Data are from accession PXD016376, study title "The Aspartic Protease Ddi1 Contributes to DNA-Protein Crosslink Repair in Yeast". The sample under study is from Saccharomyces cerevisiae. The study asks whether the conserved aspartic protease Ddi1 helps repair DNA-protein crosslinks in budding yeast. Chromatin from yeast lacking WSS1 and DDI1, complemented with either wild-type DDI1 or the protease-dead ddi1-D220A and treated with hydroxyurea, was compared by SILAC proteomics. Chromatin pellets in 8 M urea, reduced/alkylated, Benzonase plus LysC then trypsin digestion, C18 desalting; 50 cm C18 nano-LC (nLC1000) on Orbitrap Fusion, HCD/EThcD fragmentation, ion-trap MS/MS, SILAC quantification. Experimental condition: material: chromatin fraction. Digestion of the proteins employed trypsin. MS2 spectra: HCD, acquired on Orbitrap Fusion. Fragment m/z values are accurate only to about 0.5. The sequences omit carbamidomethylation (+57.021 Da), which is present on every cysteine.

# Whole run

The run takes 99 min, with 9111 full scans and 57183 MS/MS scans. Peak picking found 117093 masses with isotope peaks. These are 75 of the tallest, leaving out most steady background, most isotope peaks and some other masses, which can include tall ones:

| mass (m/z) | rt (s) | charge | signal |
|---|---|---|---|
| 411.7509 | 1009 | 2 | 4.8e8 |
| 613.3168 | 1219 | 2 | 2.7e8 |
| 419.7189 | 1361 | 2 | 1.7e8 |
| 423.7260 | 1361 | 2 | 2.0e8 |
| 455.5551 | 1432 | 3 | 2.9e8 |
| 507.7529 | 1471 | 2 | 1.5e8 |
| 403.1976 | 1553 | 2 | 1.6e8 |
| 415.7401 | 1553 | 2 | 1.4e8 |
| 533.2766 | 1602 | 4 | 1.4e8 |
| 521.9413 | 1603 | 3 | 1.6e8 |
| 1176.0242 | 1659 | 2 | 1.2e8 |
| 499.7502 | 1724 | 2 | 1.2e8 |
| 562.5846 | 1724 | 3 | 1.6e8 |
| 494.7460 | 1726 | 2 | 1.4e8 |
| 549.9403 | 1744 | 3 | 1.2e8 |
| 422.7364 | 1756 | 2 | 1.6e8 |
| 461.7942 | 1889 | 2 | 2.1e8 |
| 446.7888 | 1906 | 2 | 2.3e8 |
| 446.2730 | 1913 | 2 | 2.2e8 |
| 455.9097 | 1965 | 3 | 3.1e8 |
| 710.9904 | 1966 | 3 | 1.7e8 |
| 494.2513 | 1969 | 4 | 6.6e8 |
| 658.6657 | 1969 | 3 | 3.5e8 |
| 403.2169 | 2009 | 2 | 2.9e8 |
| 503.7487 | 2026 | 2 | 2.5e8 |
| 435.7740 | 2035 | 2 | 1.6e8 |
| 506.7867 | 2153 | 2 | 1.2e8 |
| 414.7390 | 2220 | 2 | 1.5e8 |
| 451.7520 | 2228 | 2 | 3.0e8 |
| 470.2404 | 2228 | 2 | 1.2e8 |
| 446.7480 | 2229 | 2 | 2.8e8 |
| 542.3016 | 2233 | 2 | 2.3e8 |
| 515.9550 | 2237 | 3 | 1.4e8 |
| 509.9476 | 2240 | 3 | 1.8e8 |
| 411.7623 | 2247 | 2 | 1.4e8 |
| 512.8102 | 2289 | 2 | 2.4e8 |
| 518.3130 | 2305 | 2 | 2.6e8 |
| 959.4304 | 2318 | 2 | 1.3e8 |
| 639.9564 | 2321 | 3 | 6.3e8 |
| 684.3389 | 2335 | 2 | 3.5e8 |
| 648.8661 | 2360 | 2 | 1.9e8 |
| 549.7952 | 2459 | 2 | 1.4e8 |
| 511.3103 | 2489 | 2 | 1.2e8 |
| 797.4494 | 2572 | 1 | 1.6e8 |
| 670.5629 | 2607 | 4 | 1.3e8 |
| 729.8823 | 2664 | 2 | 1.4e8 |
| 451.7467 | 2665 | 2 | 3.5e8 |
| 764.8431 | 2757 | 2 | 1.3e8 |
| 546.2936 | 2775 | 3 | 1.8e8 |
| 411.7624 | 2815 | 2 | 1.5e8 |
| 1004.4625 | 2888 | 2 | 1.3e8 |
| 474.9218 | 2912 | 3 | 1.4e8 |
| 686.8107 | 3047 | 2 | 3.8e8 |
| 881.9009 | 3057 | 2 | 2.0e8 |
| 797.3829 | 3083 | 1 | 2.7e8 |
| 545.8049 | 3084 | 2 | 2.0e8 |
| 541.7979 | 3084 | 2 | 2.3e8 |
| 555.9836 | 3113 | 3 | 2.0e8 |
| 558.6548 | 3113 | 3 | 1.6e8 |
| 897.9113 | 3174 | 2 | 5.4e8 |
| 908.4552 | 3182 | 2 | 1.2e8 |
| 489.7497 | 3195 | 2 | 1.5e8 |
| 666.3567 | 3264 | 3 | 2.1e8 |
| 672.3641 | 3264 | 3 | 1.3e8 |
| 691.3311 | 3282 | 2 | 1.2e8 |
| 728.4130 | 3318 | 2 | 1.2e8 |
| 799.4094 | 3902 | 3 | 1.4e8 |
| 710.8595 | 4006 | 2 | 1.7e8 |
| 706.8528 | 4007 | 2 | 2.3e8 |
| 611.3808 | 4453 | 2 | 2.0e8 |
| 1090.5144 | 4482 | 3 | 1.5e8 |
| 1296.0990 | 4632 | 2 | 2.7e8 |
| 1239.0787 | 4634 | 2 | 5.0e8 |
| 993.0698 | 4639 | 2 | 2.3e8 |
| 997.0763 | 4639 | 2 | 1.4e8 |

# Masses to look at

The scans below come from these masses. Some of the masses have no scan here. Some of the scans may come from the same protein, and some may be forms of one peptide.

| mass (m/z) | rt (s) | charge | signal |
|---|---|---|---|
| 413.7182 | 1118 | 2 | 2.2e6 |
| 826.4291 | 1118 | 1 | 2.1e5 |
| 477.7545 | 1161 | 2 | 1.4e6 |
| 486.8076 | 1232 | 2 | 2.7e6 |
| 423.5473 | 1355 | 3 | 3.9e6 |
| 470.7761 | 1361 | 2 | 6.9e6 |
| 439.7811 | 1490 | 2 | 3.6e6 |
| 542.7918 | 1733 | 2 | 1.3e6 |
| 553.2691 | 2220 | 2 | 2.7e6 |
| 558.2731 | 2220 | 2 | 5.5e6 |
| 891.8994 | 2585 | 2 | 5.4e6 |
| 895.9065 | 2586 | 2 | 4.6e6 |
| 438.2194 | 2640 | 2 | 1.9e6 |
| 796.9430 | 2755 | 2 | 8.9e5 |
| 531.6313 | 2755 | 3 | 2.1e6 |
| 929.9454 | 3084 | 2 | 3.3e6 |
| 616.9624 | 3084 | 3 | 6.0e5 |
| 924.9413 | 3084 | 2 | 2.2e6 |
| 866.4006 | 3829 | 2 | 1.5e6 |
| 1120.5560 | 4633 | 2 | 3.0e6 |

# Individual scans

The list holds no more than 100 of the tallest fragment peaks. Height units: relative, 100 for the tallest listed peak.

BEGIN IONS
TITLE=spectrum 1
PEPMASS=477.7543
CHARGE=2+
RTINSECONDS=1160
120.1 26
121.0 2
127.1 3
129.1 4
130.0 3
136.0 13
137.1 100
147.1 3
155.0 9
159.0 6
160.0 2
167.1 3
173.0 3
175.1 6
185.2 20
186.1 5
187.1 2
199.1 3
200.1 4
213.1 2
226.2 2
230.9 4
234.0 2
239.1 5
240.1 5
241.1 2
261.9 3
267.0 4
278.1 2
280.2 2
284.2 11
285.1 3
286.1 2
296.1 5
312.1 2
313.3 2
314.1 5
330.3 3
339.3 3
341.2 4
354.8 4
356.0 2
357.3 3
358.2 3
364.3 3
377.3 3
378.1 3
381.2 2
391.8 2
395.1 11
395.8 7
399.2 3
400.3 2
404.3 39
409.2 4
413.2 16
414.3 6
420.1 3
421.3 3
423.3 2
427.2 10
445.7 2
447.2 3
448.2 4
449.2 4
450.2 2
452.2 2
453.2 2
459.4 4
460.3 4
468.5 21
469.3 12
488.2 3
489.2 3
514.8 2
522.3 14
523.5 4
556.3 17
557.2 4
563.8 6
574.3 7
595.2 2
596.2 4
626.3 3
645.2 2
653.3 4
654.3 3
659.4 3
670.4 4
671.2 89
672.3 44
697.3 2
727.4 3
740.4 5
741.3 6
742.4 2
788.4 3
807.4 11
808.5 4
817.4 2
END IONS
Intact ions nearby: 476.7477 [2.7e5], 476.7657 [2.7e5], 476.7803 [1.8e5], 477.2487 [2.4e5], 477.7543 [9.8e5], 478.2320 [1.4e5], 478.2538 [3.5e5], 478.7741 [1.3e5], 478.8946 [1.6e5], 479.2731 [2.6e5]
First choice: FK[Label:13C(6)15N(2)]DELER[Label:13C(6)15N(4)] (secure)
From: Eukaryotic translation initiation factor 2 subunit gamma (GCD11, P32481)
Assigned peaks: [(185.2, "y1"), (314.1, "y2"), (427.2, "y3"), (556.3, "y4"), (671.2, "y5"), (807.4, "y6"), (404.3, "y6++"), (284.2, "b2"), (399.2, "b3"), (167.1, "y1-H2O"), (296.1, "y2-H2O"), (409.2, "y3-H2O"), (653.3, "y5-H2O"), (381.2, "b3-H2O"), (468.5, "parent-H2O++"), (557.2, "y4 iso1"), (672.3, "y5 iso1"), (808.5, "y6 iso1")]

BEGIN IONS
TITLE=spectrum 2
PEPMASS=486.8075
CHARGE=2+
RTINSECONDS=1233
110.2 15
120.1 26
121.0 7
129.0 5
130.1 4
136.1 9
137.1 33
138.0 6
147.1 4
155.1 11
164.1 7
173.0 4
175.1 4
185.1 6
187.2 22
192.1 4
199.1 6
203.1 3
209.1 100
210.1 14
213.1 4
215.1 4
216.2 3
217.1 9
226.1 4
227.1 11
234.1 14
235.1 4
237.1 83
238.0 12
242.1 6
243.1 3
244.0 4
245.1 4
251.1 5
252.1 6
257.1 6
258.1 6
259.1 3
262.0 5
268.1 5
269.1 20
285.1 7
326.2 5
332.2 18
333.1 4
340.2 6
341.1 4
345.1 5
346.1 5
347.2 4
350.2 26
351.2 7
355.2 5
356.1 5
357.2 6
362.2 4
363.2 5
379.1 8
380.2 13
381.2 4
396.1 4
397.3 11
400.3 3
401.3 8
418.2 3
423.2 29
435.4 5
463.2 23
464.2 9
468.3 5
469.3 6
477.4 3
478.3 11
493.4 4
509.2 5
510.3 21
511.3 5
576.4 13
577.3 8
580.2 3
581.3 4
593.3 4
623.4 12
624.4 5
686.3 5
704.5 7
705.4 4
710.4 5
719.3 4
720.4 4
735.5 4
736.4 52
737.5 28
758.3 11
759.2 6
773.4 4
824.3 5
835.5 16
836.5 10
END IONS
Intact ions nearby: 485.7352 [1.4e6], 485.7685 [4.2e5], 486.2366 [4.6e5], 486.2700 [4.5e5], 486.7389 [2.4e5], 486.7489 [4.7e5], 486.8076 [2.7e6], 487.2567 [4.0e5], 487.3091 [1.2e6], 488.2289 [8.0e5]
First choice: HVIILQNK[Label:13C(6)15N(2)] (secure)
From: Eukaryotic translation initiation factor 2 subunit gamma (GCD11, P32481)
Assigned peaks: [(155.1, "y1"), (269.1, "y2"), (397.3, "y3"), (510.3, "y4"), (623.4, "y5"), (736.4, "y6"), (835.5, "y7"), (237.1, "b2"), (350.2, "b3"), (463.2, "b4"), (576.4, "b5"), (704.5, "b6"), (137.1, "y1-H2O"), (251.1, "y2-H2O"), (252.1, "y2-NH3"), (379.1, "y3-H2O"), (380.2, "y3-NH3"), (332.2, "b3-H2O"), (209.1, "a2"), (351.2, "b3 iso1"), (381.2, "y3-NH3 iso1"), (464.2, "b4 iso1"), (511.3, "y4 iso1"), (624.4, "y5 iso1"), (705.4, "b6 iso1"), (737.5, "y6 iso1"), (836.5, "y7 iso1")]

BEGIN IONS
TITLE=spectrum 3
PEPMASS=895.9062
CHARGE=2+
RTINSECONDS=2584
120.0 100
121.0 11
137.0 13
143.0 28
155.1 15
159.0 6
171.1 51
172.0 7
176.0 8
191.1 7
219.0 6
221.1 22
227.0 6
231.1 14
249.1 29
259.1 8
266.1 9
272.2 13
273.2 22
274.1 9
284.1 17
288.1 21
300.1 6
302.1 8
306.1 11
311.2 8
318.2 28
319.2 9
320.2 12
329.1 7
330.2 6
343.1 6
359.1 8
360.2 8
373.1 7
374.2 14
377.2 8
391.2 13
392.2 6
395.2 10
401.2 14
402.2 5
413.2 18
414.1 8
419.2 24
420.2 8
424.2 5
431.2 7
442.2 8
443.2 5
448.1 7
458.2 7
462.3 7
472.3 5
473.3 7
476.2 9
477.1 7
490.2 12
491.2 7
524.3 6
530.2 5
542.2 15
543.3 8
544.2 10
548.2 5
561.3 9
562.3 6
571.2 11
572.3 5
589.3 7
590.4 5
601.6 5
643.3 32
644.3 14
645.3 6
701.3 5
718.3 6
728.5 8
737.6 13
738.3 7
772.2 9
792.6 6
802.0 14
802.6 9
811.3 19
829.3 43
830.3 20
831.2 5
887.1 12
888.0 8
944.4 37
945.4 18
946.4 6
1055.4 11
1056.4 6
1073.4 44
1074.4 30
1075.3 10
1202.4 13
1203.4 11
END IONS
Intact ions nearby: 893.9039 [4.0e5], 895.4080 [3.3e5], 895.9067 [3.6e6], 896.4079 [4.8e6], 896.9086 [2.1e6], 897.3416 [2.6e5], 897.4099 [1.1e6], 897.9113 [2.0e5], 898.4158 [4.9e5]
First choice: VAFTGLEEDGETEEEK[Label:13C(6)15N(2)] (secure)
From: Eukaryotic translation initiation factor 2 subunit gamma (GCD11, P32481)
Assigned peaks: [(155.1, "y1"), (284.1, "y2"), (413.2, "y3"), (542.2, "y4"), (643.3, "y5"), (772.2, "y6"), (829.3, "y7"), (944.4, "y8"), (1073.4, "y9"), (1202.4, "y10"), (737.6, "y13++"), (171.1, "b2"), (318.2, "b3"), (419.2, "b4"), (476.2, "b5"), (589.3, "b6"), (718.3, "b7"), (137.0, "y1-H2O"), (266.1, "y2-H2O"), (395.2, "y3-H2O"), (524.3, "y4-H2O"), (1055.4, "y9-H2O"), (300.1, "b3-H2O"), (401.2, "b4-H2O"), (458.2, "b5-H2O"), (571.2, "b6-H2O"), (143.0, "a2"), (391.2, "a4"), (561.3, "a6"), (811.3, "y7-H2O or y14++"), (887.1, "parent-H2O++"), (120.0, "Imm-F"), (420.2, "b4 iso1"), (644.3, "y5 iso1"), (830.3, "y7 iso1"), (945.4, "y8 iso1"), (1074.4, "y9 iso1"), (1203.4, "y10 iso1")]

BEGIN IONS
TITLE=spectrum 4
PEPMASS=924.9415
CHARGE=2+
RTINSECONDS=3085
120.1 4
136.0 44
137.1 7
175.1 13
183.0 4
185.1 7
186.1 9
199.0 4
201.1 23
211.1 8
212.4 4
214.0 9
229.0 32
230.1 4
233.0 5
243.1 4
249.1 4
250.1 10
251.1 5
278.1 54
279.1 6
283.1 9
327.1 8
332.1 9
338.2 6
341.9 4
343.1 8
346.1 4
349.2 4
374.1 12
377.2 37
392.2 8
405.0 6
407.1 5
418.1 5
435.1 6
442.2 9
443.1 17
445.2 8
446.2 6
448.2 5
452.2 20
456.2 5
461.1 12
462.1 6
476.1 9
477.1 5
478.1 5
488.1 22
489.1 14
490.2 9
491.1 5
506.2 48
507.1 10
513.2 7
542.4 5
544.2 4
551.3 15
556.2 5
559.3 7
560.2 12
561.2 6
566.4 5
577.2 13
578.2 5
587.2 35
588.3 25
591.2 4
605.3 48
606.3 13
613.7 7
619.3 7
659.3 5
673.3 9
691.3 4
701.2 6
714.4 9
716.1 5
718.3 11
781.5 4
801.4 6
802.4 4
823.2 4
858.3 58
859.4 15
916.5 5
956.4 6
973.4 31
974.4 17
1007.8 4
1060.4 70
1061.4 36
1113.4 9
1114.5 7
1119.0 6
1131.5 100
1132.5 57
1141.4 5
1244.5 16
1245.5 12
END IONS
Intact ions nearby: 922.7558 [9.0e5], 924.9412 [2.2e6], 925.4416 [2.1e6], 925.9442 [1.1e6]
First choice: EVYNVIASDGSYVNYR (secure)
From: DNA-directed RNA polymerase II subunit RPB1 (RPO21, P04050)
Assigned peaks: [(175.1, "y1"), (338.2, "y2"), (452.2, "y3"), (551.3, "y4"), (714.4, "y5"), (801.4, "y6"), (858.3, "y7"), (973.4, "y8"), (1060.4, "y9"), (1131.5, "y10"), (1244.5, "y11"), (229.0, "b2"), (392.2, "b3"), (506.2, "b4"), (605.3, "b5"), (718.3, "b6"), (435.1, "y3-NH3"), (956.4, "y8-NH3"), (1113.4, "y10-H2O"), (211.1, "b2-H2O"), (374.1, "b3-H2O"), (488.1, "b4-H2O"), (587.2, "b5-H2O"), (701.2, "b6-NH3"), (201.1, "a2"), (577.2, "a5"), (136.0, "Imm-Y"), (507.1, "b4 iso1"), (606.3, "b5 iso1"), (1061.4, "y9 iso1"), (1132.5, "y10 iso1"), (1245.5, "y11 iso1")]

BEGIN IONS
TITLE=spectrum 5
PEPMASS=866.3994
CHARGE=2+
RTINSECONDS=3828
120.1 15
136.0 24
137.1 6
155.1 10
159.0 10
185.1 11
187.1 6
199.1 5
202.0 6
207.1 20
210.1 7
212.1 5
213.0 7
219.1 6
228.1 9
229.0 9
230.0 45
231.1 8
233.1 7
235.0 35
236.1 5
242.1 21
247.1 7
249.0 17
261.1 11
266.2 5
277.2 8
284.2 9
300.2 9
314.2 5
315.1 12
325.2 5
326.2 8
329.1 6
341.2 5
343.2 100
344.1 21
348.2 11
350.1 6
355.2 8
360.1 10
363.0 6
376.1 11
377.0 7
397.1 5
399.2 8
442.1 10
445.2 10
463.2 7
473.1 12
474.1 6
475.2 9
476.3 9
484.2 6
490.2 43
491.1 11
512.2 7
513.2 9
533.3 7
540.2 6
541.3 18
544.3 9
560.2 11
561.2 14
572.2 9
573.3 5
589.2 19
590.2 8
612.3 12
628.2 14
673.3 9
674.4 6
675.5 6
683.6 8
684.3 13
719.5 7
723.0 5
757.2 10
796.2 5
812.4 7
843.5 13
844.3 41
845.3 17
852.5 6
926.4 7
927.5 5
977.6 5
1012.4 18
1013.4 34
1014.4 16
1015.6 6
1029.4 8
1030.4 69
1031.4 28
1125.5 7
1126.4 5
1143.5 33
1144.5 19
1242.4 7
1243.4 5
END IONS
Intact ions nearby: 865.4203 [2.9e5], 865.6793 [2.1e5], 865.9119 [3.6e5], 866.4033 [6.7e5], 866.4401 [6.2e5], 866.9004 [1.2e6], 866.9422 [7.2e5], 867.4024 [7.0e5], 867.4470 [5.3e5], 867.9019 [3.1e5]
First choice: NDLFVIWSEDNDEK[Label:13C(6)15N(2)] (secure)
From: DNA-directed RNA polymerase II subunit RPB1 (RPO21, P04050)
Assigned peaks: [(155.1, "y1"), (284.2, "y2"), (399.2, "y3"), (513.2, "y4"), (628.2, "y5"), (757.2, "y6"), (844.3, "y7"), (1030.4, "y8"), (1143.5, "y9"), (230.0, "b2"), (343.2, "b3"), (490.2, "b4"), (589.2, "b5"), (266.2, "y2-H2O"), (1012.4, "y8-H2O"), (1125.5, "y9-H2O"), (212.1, "b2-H2O"), (213.0, "b2-NH3"), (325.2, "b3-H2O"), (326.2, "b3-NH3"), (473.1, "b4-NH3"), (572.2, "b5-NH3"), (684.3, "b6-H2O"), (202.0, "a2"), (315.1, "a3"), (120.1, "Imm-F"), (159.0, "Imm-W"), (491.1, "b4 iso1"), (590.2, "b5 iso1"), (845.3, "y7 iso1"), (1031.4, "y8 iso1"), (1144.5, "y9 iso1")]

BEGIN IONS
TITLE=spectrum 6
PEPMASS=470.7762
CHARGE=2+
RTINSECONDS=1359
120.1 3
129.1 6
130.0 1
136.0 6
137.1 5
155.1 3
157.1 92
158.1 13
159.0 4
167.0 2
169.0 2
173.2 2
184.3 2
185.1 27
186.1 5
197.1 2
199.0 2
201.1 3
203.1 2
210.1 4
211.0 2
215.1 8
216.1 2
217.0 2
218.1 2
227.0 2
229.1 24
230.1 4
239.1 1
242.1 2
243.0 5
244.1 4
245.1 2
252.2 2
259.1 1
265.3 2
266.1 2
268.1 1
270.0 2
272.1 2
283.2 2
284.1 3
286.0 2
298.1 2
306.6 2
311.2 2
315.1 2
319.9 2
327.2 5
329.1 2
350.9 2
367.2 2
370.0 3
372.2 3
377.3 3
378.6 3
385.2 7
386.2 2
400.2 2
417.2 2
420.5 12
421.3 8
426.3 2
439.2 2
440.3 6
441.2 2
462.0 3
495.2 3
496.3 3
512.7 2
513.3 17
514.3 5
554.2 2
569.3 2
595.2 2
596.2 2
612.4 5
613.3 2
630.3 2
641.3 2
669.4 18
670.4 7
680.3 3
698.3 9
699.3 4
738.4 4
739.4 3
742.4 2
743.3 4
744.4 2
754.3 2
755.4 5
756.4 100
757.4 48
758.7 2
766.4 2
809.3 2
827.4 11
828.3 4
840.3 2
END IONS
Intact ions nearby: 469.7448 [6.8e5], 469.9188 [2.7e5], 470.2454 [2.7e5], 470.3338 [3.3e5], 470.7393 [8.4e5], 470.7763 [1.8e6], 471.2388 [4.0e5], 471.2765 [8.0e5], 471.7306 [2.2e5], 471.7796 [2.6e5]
First choice: AISGVQTVR[Label:13C(6)15N(4)] (secure)
From: Eukaryotic translation initiation factor 2 subunit gamma (GCD11, P32481)
Assigned peaks: [(284.1, "y2"), (385.2, "y3"), (513.3, "y4"), (612.4, "y5"), (669.4, "y6"), (756.4, "y7"), (272.1, "b3"), (329.1, "b4"), (266.1, "y2-H2O"), (496.3, "y4-NH3"), (311.2, "b4-H2O"), (157.1, "a2"), (185.1, "y1 or b2"), (386.2, "y3 iso1"), (514.3, "y4 iso1"), (613.3, "y5 iso1"), (670.4, "y6 iso1"), (757.4, "y7 iso1")]

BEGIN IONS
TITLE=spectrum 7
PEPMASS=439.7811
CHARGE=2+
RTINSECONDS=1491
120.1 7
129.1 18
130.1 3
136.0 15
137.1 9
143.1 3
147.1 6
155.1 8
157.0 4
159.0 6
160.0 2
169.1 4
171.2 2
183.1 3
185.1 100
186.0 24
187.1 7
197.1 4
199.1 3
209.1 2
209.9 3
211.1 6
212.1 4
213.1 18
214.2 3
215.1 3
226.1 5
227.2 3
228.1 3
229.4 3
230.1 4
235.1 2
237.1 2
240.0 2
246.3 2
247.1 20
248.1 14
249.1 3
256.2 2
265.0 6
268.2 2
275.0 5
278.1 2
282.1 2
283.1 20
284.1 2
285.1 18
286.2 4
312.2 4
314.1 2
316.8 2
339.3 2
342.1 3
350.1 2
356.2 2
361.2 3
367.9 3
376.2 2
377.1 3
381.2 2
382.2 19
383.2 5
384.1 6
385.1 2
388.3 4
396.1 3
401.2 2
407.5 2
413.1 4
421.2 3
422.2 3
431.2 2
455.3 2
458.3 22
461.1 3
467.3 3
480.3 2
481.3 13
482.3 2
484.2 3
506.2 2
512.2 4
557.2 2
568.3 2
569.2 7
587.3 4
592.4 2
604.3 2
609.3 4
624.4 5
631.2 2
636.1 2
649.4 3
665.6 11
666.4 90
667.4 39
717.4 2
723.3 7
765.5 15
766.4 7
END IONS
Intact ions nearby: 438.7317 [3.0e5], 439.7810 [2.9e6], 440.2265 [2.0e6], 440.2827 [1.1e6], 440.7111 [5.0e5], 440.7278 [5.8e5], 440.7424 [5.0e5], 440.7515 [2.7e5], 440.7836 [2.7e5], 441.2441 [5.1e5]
First choice: LVGQVVGAK[Label:13C(6)15N(2)] (secure)
From: Eukaryotic translation initiation factor 2 subunit gamma (GCD11, P32481)
Assigned peaks: [(155.1, "y1"), (226.1, "y2"), (283.1, "y3"), (382.2, "y4"), (481.3, "y5"), (609.3, "y6"), (666.4, "y7"), (765.5, "y8"), (213.1, "b2"), (185.1, "a2"), (482.3, "y5 iso1"), (667.4, "y7 iso1"), (766.4, "y8 iso1")]

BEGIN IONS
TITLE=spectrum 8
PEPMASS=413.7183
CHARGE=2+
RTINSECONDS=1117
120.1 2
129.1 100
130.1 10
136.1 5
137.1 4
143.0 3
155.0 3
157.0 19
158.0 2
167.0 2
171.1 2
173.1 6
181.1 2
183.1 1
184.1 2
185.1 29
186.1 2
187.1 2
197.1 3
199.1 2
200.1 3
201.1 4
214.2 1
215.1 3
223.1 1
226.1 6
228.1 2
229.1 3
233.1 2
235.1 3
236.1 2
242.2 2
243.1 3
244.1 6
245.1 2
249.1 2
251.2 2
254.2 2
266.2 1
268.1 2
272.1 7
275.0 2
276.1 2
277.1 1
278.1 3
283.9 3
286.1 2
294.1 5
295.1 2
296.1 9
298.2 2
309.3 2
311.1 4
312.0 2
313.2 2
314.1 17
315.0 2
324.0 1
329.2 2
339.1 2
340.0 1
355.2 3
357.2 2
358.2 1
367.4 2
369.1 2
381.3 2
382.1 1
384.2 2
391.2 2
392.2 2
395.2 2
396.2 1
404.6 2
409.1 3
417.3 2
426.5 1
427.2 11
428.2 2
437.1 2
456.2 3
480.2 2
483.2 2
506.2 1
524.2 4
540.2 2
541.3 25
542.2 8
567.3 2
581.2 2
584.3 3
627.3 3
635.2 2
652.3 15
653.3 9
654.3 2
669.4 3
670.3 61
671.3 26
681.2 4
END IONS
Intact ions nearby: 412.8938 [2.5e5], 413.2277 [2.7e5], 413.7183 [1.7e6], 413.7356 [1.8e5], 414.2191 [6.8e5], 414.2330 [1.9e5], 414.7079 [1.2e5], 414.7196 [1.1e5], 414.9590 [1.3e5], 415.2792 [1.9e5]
First choice: GVENIER[Label:13C(6)15N(4)] (secure)
From: DNA-directed RNA polymerase II subunit RPB1 (RPO21, P04050)
Assigned peaks: [(185.1, "y1"), (314.1, "y2"), (427.2, "y3"), (541.3, "y4"), (670.3, "y5"), (157.0, "b2"), (296.1, "y2-H2O"), (524.2, "y4-NH3"), (652.3, "y5-H2O"), (129.1, "a2"), (428.2, "y3 iso1"), (542.2, "y4 iso1"), (671.3, "y5 iso1")]

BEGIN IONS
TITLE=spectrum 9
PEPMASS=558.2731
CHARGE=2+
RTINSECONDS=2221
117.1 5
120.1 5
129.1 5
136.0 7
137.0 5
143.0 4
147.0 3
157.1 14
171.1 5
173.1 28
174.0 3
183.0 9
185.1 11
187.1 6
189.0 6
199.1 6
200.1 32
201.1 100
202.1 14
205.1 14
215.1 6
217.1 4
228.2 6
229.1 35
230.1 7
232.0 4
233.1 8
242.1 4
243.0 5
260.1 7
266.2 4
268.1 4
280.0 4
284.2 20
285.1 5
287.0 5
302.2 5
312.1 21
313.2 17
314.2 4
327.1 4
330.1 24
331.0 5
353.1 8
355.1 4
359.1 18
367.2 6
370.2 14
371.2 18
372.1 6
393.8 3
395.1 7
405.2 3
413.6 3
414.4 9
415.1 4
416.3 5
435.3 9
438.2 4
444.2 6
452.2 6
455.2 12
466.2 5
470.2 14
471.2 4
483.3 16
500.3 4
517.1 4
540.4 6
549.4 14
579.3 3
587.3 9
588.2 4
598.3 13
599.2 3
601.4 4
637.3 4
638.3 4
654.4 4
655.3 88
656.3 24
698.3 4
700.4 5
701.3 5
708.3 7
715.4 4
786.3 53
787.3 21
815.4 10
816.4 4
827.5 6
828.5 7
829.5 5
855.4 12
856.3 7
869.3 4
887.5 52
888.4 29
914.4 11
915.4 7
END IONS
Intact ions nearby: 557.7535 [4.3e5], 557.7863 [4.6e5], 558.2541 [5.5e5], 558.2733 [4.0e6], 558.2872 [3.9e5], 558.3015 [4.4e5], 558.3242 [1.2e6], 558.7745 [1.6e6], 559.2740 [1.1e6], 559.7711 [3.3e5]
First choice: DLTMGQVGER[Label:13C(6)15N(4)] (secure)
From: DNA-directed RNA polymerase II subunit RPB1 (RPO21, P04050)
Assigned peaks: [(185.1, "y1"), (314.2, "y2"), (371.2, "y3"), (470.2, "y4"), (598.3, "y5"), (655.3, "y6"), (786.3, "y7"), (887.5, "y8"), (229.1, "b2"), (330.1, "b3"), (353.1, "y3-H2O"), (452.2, "y4-H2O"), (637.3, "y6-H2O"), (638.3, "y6-NH3"), (312.1, "b3-H2O"), (914.4, "b9-NH3"), (201.1, "a2"), (302.2, "a3"), (549.4, "parent-H2O++"), (372.1, "y3 iso1"), (471.2, "y4 iso1"), (599.2, "y5 iso1"), (656.3, "y6 iso1"), (787.3, "y7 iso1"), (888.4, "y8 iso1"), (915.4, "b9-NH3 iso1")]

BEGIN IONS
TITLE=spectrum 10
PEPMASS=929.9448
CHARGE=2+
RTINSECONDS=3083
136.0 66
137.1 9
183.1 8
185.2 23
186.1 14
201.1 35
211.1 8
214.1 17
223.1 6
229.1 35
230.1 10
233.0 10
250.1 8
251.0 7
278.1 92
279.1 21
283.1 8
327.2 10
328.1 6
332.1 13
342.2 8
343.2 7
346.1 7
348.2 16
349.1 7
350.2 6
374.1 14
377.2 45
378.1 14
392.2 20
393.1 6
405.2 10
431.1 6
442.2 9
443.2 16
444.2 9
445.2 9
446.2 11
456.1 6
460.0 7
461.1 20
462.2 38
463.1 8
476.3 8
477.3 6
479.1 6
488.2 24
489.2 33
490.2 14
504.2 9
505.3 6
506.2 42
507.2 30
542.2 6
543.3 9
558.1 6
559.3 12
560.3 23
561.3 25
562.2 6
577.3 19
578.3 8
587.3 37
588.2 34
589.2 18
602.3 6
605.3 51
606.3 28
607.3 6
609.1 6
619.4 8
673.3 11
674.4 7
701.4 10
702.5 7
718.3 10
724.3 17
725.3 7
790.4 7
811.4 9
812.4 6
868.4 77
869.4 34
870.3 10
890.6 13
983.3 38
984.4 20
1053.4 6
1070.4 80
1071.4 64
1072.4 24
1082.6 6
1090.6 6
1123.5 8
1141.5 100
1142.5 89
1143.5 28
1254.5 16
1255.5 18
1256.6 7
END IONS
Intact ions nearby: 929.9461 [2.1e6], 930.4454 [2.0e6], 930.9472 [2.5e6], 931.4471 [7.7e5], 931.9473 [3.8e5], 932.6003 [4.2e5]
Relative to scan 4, the neutral mass is about 10.01 Da heavier. Recurring here: that scan's b2, b3, b4, b5 and b6. Shifted by that mass: that scan's y1 to 185.2, y2 to 348.2, y3 to 462.2, y4 to 561.3, y5 to 724.3.
First choice: EVYNVIASDGSYVNYR[Label:13C(6)15N(4)] (secure)
From: DNA-directed RNA polymerase II subunit RPB1 (RPO21, P04050)
Assigned peaks: [(185.2, "y1"), (348.2, "y2"), (462.2, "y3"), (561.3, "y4"), (724.3, "y5"), (811.4, "y6"), (868.4, "y7"), (983.3, "y8"), (1070.4, "y9"), (1141.5, "y10"), (1254.5, "y11"), (229.1, "b2"), (392.2, "b3"), (506.2, "b4"), (605.3, "b5"), (718.3, "b6"), (445.2, "y3-NH3"), (543.3, "y4-H2O"), (1053.4, "y9-NH3"), (1123.5, "y10-H2O"), (211.1, "b2-H2O"), (374.1, "b3-H2O"), (488.2, "b4-H2O"), (489.2, "b4-NH3"), (587.3, "b5-H2O"), (701.4, "b6-NH3"), (201.1, "a2"), (577.3, "a5"), (136.0, "Imm-Y"), (393.1, "b3 iso1"), (463.1, "y3 iso1"), (490.2, "b4-NH3 iso1"), (562.2, "y4 iso1"), (725.3, "y5 iso1"), (812.4, "y6 iso1"), (869.4, "y7 iso1"), (984.4, "y8 iso1"), (1071.4, "y9 iso1"), (1142.5, "y10 iso1")]

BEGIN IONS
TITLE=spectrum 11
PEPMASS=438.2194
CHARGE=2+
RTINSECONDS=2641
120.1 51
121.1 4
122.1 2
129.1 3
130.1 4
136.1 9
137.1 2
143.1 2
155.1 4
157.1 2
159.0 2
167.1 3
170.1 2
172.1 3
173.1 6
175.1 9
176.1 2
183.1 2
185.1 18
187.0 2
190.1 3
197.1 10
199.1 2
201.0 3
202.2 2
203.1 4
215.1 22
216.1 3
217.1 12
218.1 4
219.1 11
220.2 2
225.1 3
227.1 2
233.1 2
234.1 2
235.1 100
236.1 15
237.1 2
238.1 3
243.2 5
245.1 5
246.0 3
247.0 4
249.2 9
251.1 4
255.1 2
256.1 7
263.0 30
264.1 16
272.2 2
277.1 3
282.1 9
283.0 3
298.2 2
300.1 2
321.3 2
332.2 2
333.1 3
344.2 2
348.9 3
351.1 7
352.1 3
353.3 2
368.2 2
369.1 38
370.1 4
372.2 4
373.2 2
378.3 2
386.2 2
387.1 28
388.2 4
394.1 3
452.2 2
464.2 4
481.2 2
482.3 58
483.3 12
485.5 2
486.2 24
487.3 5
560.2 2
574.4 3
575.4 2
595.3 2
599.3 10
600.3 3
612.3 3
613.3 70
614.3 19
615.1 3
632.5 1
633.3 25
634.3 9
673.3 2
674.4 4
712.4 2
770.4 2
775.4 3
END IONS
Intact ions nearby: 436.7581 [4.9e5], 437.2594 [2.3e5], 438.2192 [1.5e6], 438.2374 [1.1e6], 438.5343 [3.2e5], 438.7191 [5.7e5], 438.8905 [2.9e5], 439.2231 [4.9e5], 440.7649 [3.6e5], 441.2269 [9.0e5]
First choice: DFMISPR[Label:13C(6)15N(4)] (secure)
From: Eukaryotic translation initiation factor 2 subunit gamma (GCD11, P32481)
Assigned peaks: [(185.1, "y1"), (282.1, "y2"), (369.1, "y3"), (482.3, "y4"), (613.3, "y5"), (263.0, "b2"), (394.1, "b3"), (167.1, "y1-H2O"), (464.2, "y4-H2O"), (595.3, "y5-H2O"), (245.1, "b2-H2O"), (235.1, "a2"), (120.1, "Imm-F"), (370.1, "y3 iso1"), (483.3, "y4 iso1"), (614.3, "y5 iso1")]

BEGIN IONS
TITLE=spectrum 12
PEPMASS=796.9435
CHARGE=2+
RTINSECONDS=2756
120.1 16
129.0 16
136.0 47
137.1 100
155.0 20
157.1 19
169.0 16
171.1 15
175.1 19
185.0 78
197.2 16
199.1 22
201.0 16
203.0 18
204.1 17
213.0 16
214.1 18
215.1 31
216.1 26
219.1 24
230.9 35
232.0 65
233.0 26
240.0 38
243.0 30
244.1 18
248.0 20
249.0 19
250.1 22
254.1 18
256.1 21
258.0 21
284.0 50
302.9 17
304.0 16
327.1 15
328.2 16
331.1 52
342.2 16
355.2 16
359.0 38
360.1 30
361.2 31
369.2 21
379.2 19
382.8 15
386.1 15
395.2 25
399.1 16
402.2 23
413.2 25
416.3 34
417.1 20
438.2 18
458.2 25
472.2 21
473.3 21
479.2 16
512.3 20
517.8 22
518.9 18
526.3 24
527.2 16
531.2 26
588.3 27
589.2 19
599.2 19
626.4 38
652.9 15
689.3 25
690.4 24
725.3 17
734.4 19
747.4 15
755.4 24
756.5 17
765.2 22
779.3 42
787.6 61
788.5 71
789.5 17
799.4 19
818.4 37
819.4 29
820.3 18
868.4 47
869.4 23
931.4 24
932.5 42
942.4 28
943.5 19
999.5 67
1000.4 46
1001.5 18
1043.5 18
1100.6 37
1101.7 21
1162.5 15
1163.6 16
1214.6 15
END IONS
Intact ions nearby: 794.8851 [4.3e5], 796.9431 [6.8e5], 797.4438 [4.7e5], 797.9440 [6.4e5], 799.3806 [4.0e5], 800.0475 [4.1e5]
First choice: K[Label:13C(6)15N(2)]IENTMLENITLR[Label:13C(6)15N(4)] (secure)
From: DNA-directed RNA polymerase II subunit RPB1 (RPO21, P04050)
Assigned peaks: [(185.0, "y1"), (399.1, "y3"), (512.3, "y4"), (626.4, "y5"), (755.4, "y6"), (868.4, "y7"), (999.5, "y8"), (1100.6, "y9"), (1214.6, "y10"), (250.1, "b2"), (379.2, "b3"), (725.3, "b6"), (361.2, "b3-H2O"), (787.6, "parent-H2O++"), (869.4, "y7 iso1"), (1000.4, "y8 iso1"), (1101.7, "y9 iso1")]

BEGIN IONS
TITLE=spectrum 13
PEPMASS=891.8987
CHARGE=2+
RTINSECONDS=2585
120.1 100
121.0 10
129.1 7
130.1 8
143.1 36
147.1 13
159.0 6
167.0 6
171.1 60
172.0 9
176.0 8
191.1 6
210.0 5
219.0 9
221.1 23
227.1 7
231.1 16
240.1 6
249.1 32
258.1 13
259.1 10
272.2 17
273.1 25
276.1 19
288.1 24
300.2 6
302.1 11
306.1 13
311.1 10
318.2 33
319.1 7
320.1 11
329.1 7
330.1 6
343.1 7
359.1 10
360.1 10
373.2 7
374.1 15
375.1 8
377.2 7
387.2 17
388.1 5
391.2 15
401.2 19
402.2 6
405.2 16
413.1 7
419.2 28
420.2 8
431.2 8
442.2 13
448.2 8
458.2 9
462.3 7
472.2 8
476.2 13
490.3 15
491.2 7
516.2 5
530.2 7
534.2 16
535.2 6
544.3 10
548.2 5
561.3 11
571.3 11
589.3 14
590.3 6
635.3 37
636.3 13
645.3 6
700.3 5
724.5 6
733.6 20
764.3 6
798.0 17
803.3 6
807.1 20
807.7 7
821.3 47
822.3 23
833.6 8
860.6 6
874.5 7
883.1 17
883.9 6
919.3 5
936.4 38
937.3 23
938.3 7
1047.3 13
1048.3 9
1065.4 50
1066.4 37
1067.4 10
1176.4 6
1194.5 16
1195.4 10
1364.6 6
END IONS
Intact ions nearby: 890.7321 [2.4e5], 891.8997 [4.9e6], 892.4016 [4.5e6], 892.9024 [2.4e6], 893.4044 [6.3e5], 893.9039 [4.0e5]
Relative to scan 3, the neutral mass is about 8.02 Da lighter. The peaks in common include that scan's b2, b3, b4, b5 and b6. Moved by the same mass: scan 3's y1 to 147.1, y2 to 276.1, y3 to 405.2, y4 to 534.2, y5 to 635.3.
First choice: VAFTGLEEDGETEEEK (secure)
From: Eukaryotic translation initiation factor 2 subunit gamma (GCD11, P32481)
Assigned peaks: [(147.1, "y1"), (276.1, "y2"), (405.2, "y3"), (534.2, "y4"), (635.3, "y5"), (764.3, "y6"), (821.3, "y7"), (936.4, "y8"), (1065.4, "y9"), (1194.5, "y10"), (1364.6, "y12"), (733.6, "y13++"), (807.1, "y14++"), (171.1, "b2"), (318.2, "b3"), (419.2, "b4"), (476.2, "b5"), (589.3, "b6"), (129.1, "y1-H2O"), (130.1, "y1-NH3"), (258.1, "y2-H2O"), (387.2, "y3-H2O"), (516.2, "y4-H2O"), (803.3, "y7-H2O"), (919.3, "y8-NH3"), (1176.4, "y10-H2O"), (645.3, "y11-H2O++"), (300.2, "b3-H2O"), (401.2, "b4-H2O"), (458.2, "b5-H2O"), (571.3, "b6-H2O"), (700.3, "b7-H2O"), (143.1, "a2"), (391.2, "a4"), (448.2, "a5"), (561.3, "a6"), (883.1, "parent-H2O++"), (120.1, "Imm-F"), (420.2, "b4 iso1"), (535.2, "y4 iso1"), (590.3, "b6 iso1"), (636.3, "y5 iso1"), (822.3, "y7 iso1"), (937.3, "y8 iso1"), (1066.4, "y9 iso1"), (1195.4, "y10 iso1")]

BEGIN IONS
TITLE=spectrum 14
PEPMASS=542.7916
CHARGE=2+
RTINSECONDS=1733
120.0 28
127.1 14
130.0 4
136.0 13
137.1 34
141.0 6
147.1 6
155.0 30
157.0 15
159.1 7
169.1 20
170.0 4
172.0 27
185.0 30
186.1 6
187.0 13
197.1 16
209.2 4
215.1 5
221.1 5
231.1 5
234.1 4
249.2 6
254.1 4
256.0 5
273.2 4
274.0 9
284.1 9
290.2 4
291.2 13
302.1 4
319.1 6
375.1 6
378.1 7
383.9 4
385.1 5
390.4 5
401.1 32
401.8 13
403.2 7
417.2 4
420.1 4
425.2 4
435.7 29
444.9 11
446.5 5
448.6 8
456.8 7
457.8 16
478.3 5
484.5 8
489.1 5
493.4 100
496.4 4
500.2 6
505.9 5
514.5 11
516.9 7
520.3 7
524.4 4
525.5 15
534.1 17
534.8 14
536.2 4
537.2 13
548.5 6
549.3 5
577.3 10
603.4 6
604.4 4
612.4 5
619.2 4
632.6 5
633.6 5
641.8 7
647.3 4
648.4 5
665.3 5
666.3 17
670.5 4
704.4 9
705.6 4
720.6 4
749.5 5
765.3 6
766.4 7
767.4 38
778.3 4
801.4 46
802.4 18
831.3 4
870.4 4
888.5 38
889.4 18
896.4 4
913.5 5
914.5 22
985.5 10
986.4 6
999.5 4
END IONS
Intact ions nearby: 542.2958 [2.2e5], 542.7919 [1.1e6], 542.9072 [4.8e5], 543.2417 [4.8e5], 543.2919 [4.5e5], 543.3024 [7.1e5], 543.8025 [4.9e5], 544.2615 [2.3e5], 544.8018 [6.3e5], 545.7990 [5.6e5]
First choice: VPSPTGEYVK[Label:13C(6)15N(2)] (secure)
From: DNA-directed RNA polymerase II subunit RPB1 (RPO21, P04050)
Assigned peaks: [(155.0, "y1"), (254.1, "y2"), (417.2, "y3"), (603.4, "y5"), (704.4, "y6"), (801.4, "y7"), (401.1, "y7++"), (888.5, "y8"), (444.9, "y8++"), (985.5, "y9"), (493.4, "y9++"), (197.1, "b2"), (284.1, "b3"), (831.3, "b8"), (137.1, "y1-H2O"), (870.4, "y8-H2O"), (169.1, "a2"), (136.0, "Imm-Y"), (802.4, "y7 iso1"), (889.4, "y8 iso1"), (986.4, "y9 iso1")]

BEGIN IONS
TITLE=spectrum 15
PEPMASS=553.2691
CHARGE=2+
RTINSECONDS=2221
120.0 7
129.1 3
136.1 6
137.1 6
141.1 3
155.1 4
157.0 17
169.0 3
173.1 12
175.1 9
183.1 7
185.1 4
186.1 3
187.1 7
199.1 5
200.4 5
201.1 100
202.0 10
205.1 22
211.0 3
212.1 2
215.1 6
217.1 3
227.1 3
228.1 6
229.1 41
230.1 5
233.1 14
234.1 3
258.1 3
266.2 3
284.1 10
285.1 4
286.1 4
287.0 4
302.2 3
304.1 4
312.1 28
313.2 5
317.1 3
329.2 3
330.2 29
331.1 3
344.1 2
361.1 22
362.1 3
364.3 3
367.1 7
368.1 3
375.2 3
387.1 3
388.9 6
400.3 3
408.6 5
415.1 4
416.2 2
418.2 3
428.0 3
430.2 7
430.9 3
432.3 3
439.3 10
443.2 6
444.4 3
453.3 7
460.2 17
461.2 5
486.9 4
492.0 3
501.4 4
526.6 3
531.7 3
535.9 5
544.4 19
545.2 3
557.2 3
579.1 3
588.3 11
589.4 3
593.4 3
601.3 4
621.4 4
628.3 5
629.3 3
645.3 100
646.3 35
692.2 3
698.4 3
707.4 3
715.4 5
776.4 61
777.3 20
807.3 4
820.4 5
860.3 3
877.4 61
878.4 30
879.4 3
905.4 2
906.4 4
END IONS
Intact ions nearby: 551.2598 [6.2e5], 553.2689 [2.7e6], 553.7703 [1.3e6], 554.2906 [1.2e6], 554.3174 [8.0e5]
Compared with scan 9, this peptide measures about 10.01 Da lighter. Shared peaks include scan 9's b2 and b3. Moved by the same mass: scan 9's y1 to 175.1, y2 to 304.1, y3 to 361.1, y4 to 460.2, y5 to 588.3.
First choice: DLTMGQVGER (secure)
From: DNA-directed RNA polymerase II subunit RPB1 (RPO21, P04050)
Assigned peaks: [(175.1, "y1"), (304.1, "y2"), (361.1, "y3"), (460.2, "y4"), (588.3, "y5"), (645.3, "y6"), (776.4, "y7"), (877.4, "y8"), (439.3, "y8++"), (229.1, "b2"), (330.2, "b3"), (157.0, "y1-H2O"), (344.1, "y3-NH3"), (211.0, "b2-H2O"), (312.1, "b3-H2O"), (201.1, "a2"), (302.2, "a3"), (544.4, "parent-H2O++"), (362.1, "y3 iso1"), (589.4, "y5 iso1"), (777.3, "y7 iso1"), (878.4, "y8 iso1")]

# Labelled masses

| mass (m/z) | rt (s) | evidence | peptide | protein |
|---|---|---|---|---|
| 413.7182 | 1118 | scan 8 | GVENIER[Label:13C(6)15N(4)] | RPO21 |
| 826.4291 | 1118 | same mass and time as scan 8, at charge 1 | GVENIER[Label:13C(6)15N(4)] | RPO21 |
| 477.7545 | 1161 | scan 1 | FK[Label:13C(6)15N(2)]DELER[Label:13C(6)15N(4)] | GCD11 |
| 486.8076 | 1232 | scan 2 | HVIILQNK[Label:13C(6)15N(2)] | GCD11 |
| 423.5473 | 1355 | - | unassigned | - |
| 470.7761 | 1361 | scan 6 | AISGVQTVR[Label:13C(6)15N(4)] | GCD11 |
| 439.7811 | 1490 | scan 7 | LVGQVVGAK[Label:13C(6)15N(2)] | GCD11 |
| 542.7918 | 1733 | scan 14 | VPSPTGEYVK[Label:13C(6)15N(2)] | RPO21 |
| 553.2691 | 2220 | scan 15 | DLTMGQVGER | RPO21 |
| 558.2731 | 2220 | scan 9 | DLTMGQVGER[Label:13C(6)15N(4)] | RPO21 |
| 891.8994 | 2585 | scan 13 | VAFTGLEEDGETEEEK | GCD11 |
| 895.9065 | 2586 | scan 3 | VAFTGLEEDGETEEEK[Label:13C(6)15N(2)] | GCD11 |
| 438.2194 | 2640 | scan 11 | DFMISPR[Label:13C(6)15N(4)] | GCD11 |
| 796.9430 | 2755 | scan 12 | K[Label:13C(6)15N(2)]IENTMLENITLR[Label:13C(6)15N(4)] | RPO21 |
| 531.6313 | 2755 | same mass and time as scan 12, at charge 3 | K[Label:13C(6)15N(2)]IENTMLENITLR[Label:13C(6)15N(4)] | RPO21 |
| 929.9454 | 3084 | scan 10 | EVYNVIASDGSYVNYR[Label:13C(6)15N(4)] | RPO21 |
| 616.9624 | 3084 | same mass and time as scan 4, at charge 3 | EVYNVIASDGSYVNYR | RPO21 |
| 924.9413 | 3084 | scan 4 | EVYNVIASDGSYVNYR | RPO21 |
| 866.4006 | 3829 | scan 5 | NDLFVIWSEDNDEK[Label:13C(6)15N(2)] | RPO21 |
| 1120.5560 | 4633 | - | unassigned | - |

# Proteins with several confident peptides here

- Scans 1, 2, 3, 6, 7, 11 and 13: 6 peptides of Eukaryotic translation initiation factor 2 subunit gamma (GCD11, P32481). These scans cover residues 49-64, 119-134, 243-250, 308-314 and 412-420 of its 527 residues.
- Scans 4, 5, 8, 9, 10, 12, 14 and 15: 6 peptides of DNA-directed RNA polymerase II subunit RPB1 (RPO21, P04050). These scans cover residues 1206-1215, 1222-1235, 1262-1281, 1291-1300 and 1351-1366 of its 1733 residues.